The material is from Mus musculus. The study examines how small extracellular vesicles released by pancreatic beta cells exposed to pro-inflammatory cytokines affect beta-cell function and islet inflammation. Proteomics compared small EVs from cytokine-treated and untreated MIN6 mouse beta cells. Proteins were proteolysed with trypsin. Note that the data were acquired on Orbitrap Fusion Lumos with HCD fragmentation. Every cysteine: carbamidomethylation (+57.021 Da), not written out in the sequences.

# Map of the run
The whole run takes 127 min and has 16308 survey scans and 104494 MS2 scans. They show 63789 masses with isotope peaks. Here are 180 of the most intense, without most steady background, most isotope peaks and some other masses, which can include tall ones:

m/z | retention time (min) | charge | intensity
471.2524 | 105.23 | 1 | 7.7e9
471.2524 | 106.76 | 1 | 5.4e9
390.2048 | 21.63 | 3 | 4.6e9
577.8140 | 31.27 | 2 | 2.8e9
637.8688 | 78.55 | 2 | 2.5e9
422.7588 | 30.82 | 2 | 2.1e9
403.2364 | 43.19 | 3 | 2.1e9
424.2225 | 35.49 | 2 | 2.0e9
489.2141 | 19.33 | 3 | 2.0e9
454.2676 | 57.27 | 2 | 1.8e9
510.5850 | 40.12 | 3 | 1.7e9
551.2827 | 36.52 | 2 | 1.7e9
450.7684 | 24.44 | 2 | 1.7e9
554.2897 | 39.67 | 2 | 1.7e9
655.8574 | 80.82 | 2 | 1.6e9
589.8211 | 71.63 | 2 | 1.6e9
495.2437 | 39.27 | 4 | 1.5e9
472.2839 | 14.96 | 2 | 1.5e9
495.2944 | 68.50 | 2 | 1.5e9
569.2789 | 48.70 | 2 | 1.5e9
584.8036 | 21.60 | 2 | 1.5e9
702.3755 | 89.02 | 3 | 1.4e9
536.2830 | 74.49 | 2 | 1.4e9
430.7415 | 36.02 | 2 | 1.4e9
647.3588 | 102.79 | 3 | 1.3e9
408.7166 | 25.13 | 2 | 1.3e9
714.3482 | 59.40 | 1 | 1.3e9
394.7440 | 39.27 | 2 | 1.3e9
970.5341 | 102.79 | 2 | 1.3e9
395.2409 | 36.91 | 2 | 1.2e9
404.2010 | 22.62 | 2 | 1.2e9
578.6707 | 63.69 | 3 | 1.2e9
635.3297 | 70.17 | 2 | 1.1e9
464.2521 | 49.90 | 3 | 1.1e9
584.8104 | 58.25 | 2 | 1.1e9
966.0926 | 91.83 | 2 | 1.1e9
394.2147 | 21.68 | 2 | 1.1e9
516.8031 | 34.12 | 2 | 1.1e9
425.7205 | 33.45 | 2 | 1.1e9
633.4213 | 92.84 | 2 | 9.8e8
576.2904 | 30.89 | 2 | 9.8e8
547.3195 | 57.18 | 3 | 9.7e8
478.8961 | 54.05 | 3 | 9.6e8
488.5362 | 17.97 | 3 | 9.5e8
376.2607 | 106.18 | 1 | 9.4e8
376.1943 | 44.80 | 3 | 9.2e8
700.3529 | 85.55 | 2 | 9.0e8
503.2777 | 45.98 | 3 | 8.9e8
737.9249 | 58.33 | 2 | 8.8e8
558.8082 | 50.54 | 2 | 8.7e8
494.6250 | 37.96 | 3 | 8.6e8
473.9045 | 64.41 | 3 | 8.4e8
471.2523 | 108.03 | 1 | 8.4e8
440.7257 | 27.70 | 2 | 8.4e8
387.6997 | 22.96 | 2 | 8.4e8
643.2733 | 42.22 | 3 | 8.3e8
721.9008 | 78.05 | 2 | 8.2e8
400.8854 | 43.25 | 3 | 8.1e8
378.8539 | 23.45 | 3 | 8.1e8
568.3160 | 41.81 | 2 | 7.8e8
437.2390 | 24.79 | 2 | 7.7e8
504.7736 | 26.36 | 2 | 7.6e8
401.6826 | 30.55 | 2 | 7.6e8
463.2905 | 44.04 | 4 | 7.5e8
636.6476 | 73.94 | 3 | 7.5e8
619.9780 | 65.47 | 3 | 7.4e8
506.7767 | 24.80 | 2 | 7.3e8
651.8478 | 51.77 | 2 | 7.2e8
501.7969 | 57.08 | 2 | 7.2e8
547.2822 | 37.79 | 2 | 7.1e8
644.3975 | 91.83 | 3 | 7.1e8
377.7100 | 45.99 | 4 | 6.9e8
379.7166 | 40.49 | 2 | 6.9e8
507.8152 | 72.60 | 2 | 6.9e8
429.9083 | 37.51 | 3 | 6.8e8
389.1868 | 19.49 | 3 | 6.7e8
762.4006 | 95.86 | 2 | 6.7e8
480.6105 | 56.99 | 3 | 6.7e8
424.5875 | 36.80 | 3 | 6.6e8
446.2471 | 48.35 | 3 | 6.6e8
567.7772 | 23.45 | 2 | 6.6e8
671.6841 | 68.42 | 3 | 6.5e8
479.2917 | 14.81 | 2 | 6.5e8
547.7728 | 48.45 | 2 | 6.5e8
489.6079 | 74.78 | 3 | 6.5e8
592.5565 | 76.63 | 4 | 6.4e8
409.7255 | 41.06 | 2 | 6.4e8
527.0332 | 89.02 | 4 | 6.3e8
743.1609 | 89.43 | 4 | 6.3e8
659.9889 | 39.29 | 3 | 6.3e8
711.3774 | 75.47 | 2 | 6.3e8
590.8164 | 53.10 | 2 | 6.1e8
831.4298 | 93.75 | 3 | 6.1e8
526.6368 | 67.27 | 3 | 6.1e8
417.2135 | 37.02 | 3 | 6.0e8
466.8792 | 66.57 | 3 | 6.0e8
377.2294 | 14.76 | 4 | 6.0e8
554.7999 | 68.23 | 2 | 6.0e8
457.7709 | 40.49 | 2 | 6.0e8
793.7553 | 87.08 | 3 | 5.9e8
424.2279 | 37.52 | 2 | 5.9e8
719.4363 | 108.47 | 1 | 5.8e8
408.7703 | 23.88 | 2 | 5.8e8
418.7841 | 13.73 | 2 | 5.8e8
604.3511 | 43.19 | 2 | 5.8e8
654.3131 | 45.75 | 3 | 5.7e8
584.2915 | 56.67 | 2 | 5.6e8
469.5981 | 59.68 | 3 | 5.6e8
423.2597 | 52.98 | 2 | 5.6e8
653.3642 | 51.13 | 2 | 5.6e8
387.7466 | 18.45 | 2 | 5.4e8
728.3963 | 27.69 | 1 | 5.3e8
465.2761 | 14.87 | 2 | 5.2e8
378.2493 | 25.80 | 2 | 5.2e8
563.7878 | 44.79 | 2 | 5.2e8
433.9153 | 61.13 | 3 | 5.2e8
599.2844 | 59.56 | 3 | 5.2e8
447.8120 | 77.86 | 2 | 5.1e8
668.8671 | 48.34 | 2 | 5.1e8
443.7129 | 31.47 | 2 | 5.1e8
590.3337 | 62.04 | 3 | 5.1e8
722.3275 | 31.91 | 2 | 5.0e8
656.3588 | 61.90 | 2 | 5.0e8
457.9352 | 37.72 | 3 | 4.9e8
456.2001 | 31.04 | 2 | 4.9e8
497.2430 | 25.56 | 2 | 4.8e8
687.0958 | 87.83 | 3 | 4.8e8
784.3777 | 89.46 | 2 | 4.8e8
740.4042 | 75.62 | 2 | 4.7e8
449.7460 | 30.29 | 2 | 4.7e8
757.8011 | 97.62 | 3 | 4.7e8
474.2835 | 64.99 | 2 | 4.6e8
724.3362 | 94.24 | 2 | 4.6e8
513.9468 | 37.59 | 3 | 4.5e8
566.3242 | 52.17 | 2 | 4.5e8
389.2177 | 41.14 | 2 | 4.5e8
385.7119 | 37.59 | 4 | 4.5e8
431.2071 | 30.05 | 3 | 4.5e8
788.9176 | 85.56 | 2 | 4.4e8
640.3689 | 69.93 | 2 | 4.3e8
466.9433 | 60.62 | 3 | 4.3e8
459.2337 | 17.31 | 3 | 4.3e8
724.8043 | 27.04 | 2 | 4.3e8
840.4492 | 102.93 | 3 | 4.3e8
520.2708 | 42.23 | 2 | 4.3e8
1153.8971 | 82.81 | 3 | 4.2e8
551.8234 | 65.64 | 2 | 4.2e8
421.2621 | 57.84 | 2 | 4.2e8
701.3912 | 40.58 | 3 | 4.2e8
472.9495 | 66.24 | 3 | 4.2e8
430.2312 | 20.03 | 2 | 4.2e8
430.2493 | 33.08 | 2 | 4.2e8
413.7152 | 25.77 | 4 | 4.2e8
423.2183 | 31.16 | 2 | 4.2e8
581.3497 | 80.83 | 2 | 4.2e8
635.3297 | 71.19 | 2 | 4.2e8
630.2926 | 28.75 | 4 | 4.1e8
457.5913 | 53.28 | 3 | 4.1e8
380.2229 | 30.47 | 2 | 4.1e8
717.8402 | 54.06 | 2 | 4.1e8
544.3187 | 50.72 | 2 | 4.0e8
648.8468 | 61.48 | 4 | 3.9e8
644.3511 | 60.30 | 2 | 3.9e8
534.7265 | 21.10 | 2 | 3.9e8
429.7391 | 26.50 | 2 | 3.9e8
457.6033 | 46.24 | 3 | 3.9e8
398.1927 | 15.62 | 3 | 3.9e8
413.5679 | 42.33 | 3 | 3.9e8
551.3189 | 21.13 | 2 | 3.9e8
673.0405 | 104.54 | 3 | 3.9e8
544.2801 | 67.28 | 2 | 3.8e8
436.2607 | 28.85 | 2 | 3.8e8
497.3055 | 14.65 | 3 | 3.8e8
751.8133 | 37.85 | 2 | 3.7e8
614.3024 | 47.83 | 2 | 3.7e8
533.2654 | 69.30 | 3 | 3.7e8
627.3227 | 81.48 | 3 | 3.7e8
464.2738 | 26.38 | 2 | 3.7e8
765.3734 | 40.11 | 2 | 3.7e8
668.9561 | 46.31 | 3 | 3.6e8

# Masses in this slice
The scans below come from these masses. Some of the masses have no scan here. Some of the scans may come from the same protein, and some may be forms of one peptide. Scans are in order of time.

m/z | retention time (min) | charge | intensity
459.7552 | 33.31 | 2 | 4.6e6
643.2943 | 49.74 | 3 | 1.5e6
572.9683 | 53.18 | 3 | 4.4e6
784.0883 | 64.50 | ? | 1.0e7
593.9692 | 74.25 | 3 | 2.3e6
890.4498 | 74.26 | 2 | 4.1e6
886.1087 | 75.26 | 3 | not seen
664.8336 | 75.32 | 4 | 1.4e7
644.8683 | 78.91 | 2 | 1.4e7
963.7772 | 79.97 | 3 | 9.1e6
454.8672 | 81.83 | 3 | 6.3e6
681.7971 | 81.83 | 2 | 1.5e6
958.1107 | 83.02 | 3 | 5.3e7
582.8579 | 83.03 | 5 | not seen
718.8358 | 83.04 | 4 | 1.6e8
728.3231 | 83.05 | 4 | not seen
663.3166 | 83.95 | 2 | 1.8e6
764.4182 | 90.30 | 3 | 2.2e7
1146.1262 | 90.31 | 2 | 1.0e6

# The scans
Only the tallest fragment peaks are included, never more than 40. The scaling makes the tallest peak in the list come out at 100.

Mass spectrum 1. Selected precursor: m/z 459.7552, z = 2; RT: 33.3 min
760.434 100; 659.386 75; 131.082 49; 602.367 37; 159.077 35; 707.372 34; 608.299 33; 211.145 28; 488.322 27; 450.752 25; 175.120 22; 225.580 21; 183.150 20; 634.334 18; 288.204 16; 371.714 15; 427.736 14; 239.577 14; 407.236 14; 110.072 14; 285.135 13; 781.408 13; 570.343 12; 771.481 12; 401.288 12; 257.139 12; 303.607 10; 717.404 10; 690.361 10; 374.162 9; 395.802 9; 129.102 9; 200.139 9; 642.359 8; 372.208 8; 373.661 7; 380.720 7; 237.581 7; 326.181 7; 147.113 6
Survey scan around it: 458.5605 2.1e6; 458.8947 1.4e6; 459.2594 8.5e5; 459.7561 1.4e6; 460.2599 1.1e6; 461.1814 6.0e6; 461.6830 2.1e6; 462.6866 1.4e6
Assigned peaks:
- a2, 131.082
- b2, 159.077
- y1, 175.120
- y2, 288.204
- y7-H2O++, 371.714
- y7-NH3++, 372.208
- y7++, 380.720
- y3, 401.288
- y8-H2O++, 407.236
- precursor-H2O++, 450.752
- y4, 488.322
- y5, 602.367
- y6-NH3, 642.359
- y6, 659.386
- y7, 760.434
Best match: SATGNSILR
Reliability: 95%
Lower-ranked matches: none close

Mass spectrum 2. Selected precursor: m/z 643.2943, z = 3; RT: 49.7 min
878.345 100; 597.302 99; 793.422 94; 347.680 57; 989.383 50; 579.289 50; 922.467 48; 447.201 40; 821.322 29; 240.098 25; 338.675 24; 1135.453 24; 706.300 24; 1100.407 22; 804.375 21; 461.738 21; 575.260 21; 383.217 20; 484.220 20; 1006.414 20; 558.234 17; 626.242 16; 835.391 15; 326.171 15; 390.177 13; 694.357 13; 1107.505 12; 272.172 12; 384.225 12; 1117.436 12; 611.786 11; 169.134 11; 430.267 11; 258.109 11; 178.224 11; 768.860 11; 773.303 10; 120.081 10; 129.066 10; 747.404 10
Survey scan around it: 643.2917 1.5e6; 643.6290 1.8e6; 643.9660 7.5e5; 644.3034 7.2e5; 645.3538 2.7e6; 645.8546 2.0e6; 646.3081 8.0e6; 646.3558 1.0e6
Assigned peaks:
- F immonium, 120.081
- internal-EQ-H2O, 240.098
- internal-EQ, 258.109
- internal-PVE, 326.171
- b7-H2O++, 338.675
- b7++, 347.680
- y3, 390.177
- y4, 447.201
- b9++, 461.738
- b5, 484.220
- y5-NH3, 558.234
- y5, 575.260
- b6-H2O, 579.289
- b6, 597.302
- b12++, 611.786
- b7, 694.357
- y6, 706.300
- b8, 793.422
- y7, 821.322
- y8, 878.345
- b9, 922.467
- y9-NH3, 989.383
- y9, 1006.414
- y10-H2O, 1117.436
- y10, 1135.453
Best match: SGTHTLPVEQGDMQGHFS
Reliability: 99%
Lower-ranked matches: none close

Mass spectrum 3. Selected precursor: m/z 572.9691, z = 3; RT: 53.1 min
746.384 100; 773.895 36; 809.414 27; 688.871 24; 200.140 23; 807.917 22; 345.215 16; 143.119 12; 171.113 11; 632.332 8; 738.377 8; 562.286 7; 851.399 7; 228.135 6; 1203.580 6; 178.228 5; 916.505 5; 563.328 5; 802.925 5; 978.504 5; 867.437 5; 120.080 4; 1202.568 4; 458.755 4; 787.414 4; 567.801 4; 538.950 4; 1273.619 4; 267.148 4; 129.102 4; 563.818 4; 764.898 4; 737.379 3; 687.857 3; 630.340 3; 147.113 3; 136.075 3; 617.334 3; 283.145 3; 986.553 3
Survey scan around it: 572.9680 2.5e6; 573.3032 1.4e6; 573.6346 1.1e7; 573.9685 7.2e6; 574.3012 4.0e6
Assigned peaks:
- y1-H2O, 129.102
- a2, 143.119
- y1, 147.113
- b2, 171.113
- y3, 345.215
- y11++, 630.340
- y12++, 687.857
- y13++, 738.377
- y14++, 773.895
- y15++, 809.414
- y9, 986.553
Best match: VAATDCIAKEVVDPTK
Reliability: 99%
Lower-ranked matches: none close

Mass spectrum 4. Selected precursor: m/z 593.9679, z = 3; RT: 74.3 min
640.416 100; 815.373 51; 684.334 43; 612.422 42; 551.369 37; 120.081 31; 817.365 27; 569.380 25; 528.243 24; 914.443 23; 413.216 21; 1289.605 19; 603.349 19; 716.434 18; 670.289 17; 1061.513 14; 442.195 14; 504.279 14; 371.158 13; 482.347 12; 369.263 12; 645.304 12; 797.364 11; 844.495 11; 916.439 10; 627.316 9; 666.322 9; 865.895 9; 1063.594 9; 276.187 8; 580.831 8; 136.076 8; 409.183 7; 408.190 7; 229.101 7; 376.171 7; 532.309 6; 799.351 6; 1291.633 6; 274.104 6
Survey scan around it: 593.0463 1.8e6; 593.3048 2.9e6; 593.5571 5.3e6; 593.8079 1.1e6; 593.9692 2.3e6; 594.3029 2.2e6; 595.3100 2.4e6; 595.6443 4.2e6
Assigned peaks:
- Y immonium, 136.076
- y4, 504.279
- y5, 603.349
- y6, 716.434
- y7, 844.495
Best match: NAESNGSYLQLVEISR
Reliability: 85%
Lower-ranked matches: none close

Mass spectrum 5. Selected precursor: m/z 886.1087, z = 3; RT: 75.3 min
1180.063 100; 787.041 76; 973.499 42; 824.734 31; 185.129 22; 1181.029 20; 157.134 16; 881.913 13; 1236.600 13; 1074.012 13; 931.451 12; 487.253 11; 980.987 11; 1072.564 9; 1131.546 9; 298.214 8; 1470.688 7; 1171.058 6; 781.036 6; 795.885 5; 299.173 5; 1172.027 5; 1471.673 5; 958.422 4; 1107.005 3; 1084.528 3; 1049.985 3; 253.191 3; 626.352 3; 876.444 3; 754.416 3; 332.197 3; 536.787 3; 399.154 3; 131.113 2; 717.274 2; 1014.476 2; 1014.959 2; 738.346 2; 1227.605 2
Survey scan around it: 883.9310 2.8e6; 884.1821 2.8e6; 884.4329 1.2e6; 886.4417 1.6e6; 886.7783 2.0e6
Assigned peaks:
- a2, 157.134
- b2, 185.129
- b3, 298.214
- internal-LAN, 299.173
- y3, 332.197
- internal-PDGE, 399.154
- y21+++, 787.041
- y13++, 795.885
- y22+++, 824.734
- y15++, 881.913
- y16++, 931.451
- y17++, 980.987
- y19++, 1074.012
- y20++, 1131.546
- y21-H2O++, 1171.058
- y21++, 1180.063
- y22-H2O++, 1227.605
- y22++, 1236.600
Best match: AILPDGEVVGDSARYEIEHCLANK
Reliability: 90%
Lower-ranked matches: none close

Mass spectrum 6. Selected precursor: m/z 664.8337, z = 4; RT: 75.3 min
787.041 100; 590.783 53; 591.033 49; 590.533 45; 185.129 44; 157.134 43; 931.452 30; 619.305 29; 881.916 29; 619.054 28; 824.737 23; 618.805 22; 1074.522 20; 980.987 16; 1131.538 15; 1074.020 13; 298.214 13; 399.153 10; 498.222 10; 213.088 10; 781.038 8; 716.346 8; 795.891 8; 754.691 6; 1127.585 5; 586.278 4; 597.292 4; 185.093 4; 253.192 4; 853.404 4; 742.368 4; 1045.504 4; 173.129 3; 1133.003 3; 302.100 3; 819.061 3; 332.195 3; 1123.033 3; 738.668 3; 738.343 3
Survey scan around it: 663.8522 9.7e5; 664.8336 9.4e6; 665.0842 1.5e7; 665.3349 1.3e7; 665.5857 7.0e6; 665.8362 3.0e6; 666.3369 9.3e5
The same neutral mass as scan 5, at another charge and at about the same time. The peaks in common include scan 5's y13++, y15++, y16++, y17++, y19++, y20++, y21+++ and y22+++.
Assigned peaks:
- a2, 157.134
- internal-PD-CO, 185.093
- b2, 185.129
- internal-PD, 213.088
- b3, 298.214
- internal-DGE, 302.100
- y3, 332.195
- internal-PDGE, 399.153
- internal-PDGEV, 498.222
- y21++++, 590.533
- y21++++ isotope, 590.783
- y21++++ 2nd isotope, 591.033
- internal-PDGEVV, 597.292
- y22++++, 618.805
- y22++++ isotope, 619.054
- y22++++ 2nd isotope, 619.305
- y19+++, 716.346
- y6, 742.368
- y20+++, 754.691
- y21+++, 787.041
- y13++, 795.891
- y22+++, 824.737
- y14++, 853.404
- y15++, 881.916
- y16++, 931.452
- y17++, 980.987
- y18++, 1045.504
- y19++, 1074.020
- y19++ isotope, 1074.522
- y20++, 1131.538
Best match: AILPDGEVVGDSARYEIEHCLANK
Reliability: 99%
Lower-ranked matches: none close

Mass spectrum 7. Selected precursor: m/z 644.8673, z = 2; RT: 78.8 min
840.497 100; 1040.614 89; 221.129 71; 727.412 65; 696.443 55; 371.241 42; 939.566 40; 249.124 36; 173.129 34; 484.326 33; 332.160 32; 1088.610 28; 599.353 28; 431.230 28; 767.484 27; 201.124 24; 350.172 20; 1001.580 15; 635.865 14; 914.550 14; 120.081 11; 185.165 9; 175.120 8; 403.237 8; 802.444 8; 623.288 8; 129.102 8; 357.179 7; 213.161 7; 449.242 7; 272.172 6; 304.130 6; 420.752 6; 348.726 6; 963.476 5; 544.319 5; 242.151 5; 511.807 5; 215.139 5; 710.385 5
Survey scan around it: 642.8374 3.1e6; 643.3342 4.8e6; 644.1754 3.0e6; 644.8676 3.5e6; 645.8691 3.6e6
Assigned peaks:
- F immonium, 120.081
- internal-TV-CO, 173.129
- y1, 175.120
- internal-VL-CO, 185.165
- internal-TV, 201.124
- internal-VL, 213.161
- a2, 221.129
- internal-LQ, 242.151
- b2, 249.124
- b3-H2O, 332.160
- b3, 350.172
- internal-LQD, 357.179
- y3, 371.241
- y7++, 420.752
- b4-H2O, 431.230
- b4, 449.242
- y4, 484.326
- y9-H2O++, 511.807
- b5-H2O, 544.319
- y5, 599.353
- precursor-H2O++, 635.865
- y6-NH3, 710.385
- y6, 727.412
- y7, 840.497
- y8, 939.566
- y9, 1040.614
Best match: TFTVLQDIPVR
Reliability: 99%
Lower-ranked matches: none close

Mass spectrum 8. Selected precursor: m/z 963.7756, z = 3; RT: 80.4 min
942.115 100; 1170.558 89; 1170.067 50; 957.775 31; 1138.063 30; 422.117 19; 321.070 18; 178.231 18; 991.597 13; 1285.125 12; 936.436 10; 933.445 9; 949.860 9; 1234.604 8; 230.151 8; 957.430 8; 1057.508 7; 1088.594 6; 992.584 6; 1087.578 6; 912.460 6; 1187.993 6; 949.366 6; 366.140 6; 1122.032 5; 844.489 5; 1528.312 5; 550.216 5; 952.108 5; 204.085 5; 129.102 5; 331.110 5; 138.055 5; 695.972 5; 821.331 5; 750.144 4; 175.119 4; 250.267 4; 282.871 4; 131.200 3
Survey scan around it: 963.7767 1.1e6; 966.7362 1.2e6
Assigned peaks:
- y1, 175.119
- b2, 321.070
- b3, 422.117
- b4, 550.216
- b15++, 949.366
- b15++ isotope, 949.860
- precursor-H2O+++, 957.775
- y8, 992.584
- y17++, 1057.508
- y18++, 1122.032
- y19++, 1170.558
- y20++, 1234.604
- y21++, 1285.125
Best match: CCTKPESERM[Oxidation]PCTEDYLSLILN[Deamidated]R
Reliability: 30%
Lower-ranked matches: none close

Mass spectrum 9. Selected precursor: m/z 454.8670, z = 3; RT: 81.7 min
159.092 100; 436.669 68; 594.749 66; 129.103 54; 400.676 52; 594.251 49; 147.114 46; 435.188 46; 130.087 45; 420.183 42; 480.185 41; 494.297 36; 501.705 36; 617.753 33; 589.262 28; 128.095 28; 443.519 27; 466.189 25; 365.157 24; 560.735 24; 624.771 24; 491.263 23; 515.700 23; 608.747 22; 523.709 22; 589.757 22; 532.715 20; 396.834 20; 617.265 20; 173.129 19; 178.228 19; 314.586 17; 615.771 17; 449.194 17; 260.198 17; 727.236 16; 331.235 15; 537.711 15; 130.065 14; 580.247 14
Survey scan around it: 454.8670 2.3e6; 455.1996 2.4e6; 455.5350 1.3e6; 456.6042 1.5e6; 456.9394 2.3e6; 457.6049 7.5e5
Assigned peaks:
- y1-H2O, 129.103
- y1-NH3, 130.087
- y1, 147.114
- W immonium, 159.092
- precursor-NH3+++, 449.194
- y4, 491.263
- y8-H2O++, 523.709
- y8++, 532.715
- y9-H2O++, 580.247
- y9++, 589.262
- y10-H2O++, 615.771
- y10++, 624.771
Best match: NALFCLDSAWK with a calcium ion in place of two protons (+37.947 Da); the site is not settled
Reliability: 90%
Lower-ranked matches: none close

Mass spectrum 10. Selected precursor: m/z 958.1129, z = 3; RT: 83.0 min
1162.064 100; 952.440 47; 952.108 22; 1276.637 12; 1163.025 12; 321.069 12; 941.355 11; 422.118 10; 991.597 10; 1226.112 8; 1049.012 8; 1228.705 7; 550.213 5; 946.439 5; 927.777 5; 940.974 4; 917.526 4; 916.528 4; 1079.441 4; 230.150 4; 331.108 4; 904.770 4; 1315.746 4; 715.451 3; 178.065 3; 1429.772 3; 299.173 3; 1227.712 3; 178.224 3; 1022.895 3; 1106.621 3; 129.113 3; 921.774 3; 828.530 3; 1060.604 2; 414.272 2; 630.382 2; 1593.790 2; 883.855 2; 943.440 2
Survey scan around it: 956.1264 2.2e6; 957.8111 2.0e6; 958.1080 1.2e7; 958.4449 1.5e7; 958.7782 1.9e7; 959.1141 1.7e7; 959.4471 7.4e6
Assigned peaks:
- R immonium, 129.113
- internal-TK, 230.150
- b2, 321.069
- b3, 422.118
- b4, 550.213
- y6, 715.451
- y7, 828.530
- b14++, 883.855
- y22+++, 904.770
- y15++, 940.974
- b15++, 941.355
- precursor-H2O+++, 952.108
- precursor-NH3+++, 952.440
- y8, 991.597
- b16++, 1022.895
- y17++, 1049.012
- b17++, 1079.441
- y9, 1106.621
- y19++, 1162.064
- y20++, 1226.112
- y21++, 1276.637
- y13, 1593.790
Best match: CCTKPESERMPCTEDYLSLILNR
Reliability: 90%
Lower-ranked matches: none close

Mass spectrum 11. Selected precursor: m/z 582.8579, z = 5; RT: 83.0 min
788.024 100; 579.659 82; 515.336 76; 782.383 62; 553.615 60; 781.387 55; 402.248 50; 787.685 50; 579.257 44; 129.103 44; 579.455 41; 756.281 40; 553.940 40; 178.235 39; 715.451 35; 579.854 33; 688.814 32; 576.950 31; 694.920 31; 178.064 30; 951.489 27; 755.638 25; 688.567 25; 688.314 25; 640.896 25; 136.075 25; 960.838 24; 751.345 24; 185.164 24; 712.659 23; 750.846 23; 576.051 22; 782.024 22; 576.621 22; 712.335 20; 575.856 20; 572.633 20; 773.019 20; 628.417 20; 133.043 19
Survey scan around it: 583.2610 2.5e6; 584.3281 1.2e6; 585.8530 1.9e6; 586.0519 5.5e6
Assigned peaks:
- a1, 133.043
- Y immonium, 136.075
- y3, 402.248
- y4, 515.336
- precursor-H2O^5, 579.257
- precursor-NH3^5, 579.455
- precursor-NH3^5 isotope, 579.659
- precursor-NH3^5 2nd isotope, 579.854
- y5, 628.417
- b16+++, 694.920
- y17+++, 712.335
- y6, 715.451
Best match: CCTKPESERMPCTEDYLSLILNR and a calcium ion in place of two protons (+37.947 Da), position not fixed by the fragments
Reliability: 40%
Lower-ranked matches: none close

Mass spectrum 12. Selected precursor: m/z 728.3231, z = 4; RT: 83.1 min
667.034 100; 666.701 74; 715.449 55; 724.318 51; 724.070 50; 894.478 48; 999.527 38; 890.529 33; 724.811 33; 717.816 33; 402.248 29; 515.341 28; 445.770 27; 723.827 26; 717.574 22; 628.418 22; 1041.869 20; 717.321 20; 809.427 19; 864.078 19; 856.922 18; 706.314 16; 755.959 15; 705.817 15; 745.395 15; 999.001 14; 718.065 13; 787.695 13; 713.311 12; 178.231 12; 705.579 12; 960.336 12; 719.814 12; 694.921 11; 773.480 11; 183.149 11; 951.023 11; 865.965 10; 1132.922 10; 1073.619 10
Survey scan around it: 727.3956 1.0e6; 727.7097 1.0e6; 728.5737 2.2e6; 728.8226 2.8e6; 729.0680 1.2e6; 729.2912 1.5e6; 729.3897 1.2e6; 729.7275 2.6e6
Assigned peaks:
- y3, 402.248
- y4, 515.341
- y5, 628.418
- b16+++, 694.921
- y6, 715.449
- precursor-H2O++++, 723.827
- precursor-NH3++++, 724.070
- precursor-NH3++++ isotope, 724.318
- y19+++, 787.695
- y21+++, 864.078
- b15++, 960.336
- b16++, 1041.869
- b18-H2O++, 1132.922
Best match: CCTKPESERMPCTEDYLSLILNR with a calcium ion in place of two protons (+37.947 Da) (unlocalised)
Reliability: 40%
Lower-ranked matches: none close

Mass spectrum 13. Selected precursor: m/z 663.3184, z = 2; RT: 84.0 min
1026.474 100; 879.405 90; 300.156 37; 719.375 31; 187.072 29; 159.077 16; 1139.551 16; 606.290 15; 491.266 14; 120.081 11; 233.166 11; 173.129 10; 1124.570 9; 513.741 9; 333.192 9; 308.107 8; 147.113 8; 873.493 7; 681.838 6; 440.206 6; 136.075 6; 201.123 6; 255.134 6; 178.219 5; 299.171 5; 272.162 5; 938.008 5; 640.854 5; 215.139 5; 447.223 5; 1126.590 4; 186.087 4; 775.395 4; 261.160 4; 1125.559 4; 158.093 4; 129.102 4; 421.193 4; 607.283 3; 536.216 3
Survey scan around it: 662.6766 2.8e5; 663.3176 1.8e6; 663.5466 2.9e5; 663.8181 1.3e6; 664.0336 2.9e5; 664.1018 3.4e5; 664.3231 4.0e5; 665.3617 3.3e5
Assigned peaks:
- F immonium, 120.081
- y1-H2O, 129.102
- y1, 147.113
- a2, 159.077
- b2, 187.072
- internal-LF-CO, 233.166
- internal-LF, 261.160
- a3, 272.162
- b3, 300.156
- internal-FC, 308.107
- y2, 333.192
- internal-LFC, 421.193
- y7++, 440.206
- b4, 447.223
- y4, 491.266
- y8++, 513.741
- internal-FCLD, 536.216
- y5, 606.290
- y6, 719.375
- y7, 879.405
- y8, 1026.474
- y9, 1139.551
Best match: N[Deamidated]ALFCLDSAWK
Reliability: 98%
Lower-ranked matches: none close

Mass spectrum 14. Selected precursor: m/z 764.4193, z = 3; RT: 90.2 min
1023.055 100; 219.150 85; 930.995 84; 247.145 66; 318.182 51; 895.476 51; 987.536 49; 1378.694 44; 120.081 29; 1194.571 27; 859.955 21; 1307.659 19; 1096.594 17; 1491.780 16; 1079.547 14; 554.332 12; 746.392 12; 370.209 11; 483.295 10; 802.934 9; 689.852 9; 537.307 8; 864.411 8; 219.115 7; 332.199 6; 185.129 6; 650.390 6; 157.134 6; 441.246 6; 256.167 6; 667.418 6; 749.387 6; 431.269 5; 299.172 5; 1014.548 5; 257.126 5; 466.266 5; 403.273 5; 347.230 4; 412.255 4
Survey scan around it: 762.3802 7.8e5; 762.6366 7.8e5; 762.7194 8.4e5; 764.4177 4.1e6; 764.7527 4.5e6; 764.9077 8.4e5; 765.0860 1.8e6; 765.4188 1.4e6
Assigned peaks:
- F immonium, 120.081
- internal-AL-CO, 157.134
- internal-AL, 185.129
- internal-FA, 219.115
- a2, 219.150
- b2, 247.145
- internal-ALA, 256.167
- internal-AAN, 257.126
- internal-ANL, 299.172
- b3, 318.182
- internal-FAL, 332.199
- y3, 347.230
- internal-LAAN, 370.209
- a4, 403.273
- internal-ANLI, 412.255
- b4, 431.269
- y12++, 689.852
- y13++, 746.392
- y6, 749.387
- y14++, 802.934
- y15++, 859.955
- y7, 864.411
- y16++, 895.476
- y17++, 930.995
- y18++, 987.536
- y19-NH3++, 1014.548
- y19++, 1023.055
- y9, 1079.547
- y20++, 1096.594
- y10, 1194.571
- y11, 1307.659
- y12, 1378.694
- y13, 1491.780
Best match: VFALAANLIAIDSKDLCETVK
Reliability: 99%
Lower-ranked matches: none close

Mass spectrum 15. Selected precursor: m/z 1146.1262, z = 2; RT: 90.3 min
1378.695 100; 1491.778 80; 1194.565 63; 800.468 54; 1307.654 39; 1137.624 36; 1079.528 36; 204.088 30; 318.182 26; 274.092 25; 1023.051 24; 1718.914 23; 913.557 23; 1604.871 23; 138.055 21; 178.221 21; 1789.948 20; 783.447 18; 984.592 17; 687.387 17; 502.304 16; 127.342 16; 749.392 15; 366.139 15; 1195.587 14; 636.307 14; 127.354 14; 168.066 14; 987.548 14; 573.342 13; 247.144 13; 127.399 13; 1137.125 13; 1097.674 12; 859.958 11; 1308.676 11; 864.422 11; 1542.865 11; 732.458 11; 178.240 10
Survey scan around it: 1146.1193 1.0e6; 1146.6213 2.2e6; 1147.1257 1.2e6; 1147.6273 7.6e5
Same neutral mass as scan 14, in a different charge state and at about the same time. Recurring here: scan 14's y9, y10, y11, y12, y13, y15++, y18++ and y19++.
Assigned peaks:
- b2, 247.144
- b3, 318.182
- b5, 502.304
- b6, 573.342
- y5, 636.307
- b7, 687.387
- y6, 749.392
- b8-NH3, 783.447
- b8, 800.468
- y15++, 859.958
- y7, 864.422
- b9, 913.557
- b10, 984.592
- y18++, 987.548
- y19++, 1023.051
- y9, 1079.528
- b11, 1097.674
- precursor-H2O++, 1137.125
- precursor-NH3++, 1137.624
- y10, 1194.565
- y11, 1307.654
- y12, 1378.695
- y13, 1491.778
- b15, 1542.865
- y14, 1604.871
- y15, 1718.914
- y16, 1789.948
Best match: VFALAANLIAIDSKDLCETVK
Reliability: 99%
Lower-ranked matches: none close

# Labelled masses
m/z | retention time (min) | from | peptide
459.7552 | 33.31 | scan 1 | SATGNSILR
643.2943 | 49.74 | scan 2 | SGTHTLPVEQGDMQGHFS
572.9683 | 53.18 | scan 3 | VAATDCIAKEVVDPTK
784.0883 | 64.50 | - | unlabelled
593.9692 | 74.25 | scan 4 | NAESNGSYLQLVEISR
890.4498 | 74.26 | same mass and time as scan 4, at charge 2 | NAESNGSYLQLVEISR
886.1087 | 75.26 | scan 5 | AILPDGEVVGDSARYEIEHCLANK
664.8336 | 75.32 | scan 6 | AILPDGEVVGDSARYEIEHCLANK
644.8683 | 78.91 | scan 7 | TFTVLQDIPVR
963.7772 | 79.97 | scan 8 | CCTKPESERM[Oxidation]PCTEDYLSLILN[Deamidated]R (only a guess)
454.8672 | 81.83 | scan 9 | NALFCLDSAWK + a calcium ion in place of two protons (+37.947 Da) (site open)
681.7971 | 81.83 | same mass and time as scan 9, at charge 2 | NALFCLDSAWK, carrying a calcium ion in place of two protons (+37.947 Da) at an undetermined site
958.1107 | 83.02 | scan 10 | CCTKPESERMPCTEDYLSLILNR
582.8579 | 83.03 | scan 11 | CCTKPESERMPCTEDYLSLILNR with a calcium ion in place of two protons (+37.947 Da) (unlocalised) (only a guess)
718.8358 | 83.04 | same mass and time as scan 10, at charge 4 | CCTKPESERMPCTEDYLSLILNR
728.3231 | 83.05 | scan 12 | CCTKPESERMPCTEDYLSLILNR, carrying a calcium ion in place of two protons (+37.947 Da) at an undetermined site (only a guess)
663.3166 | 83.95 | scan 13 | N[Deamidated]ALFCLDSAWK
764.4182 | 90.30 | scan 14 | VFALAANLIAIDSKDLCETVK
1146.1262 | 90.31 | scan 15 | VFALAANLIAIDSKDLCETVK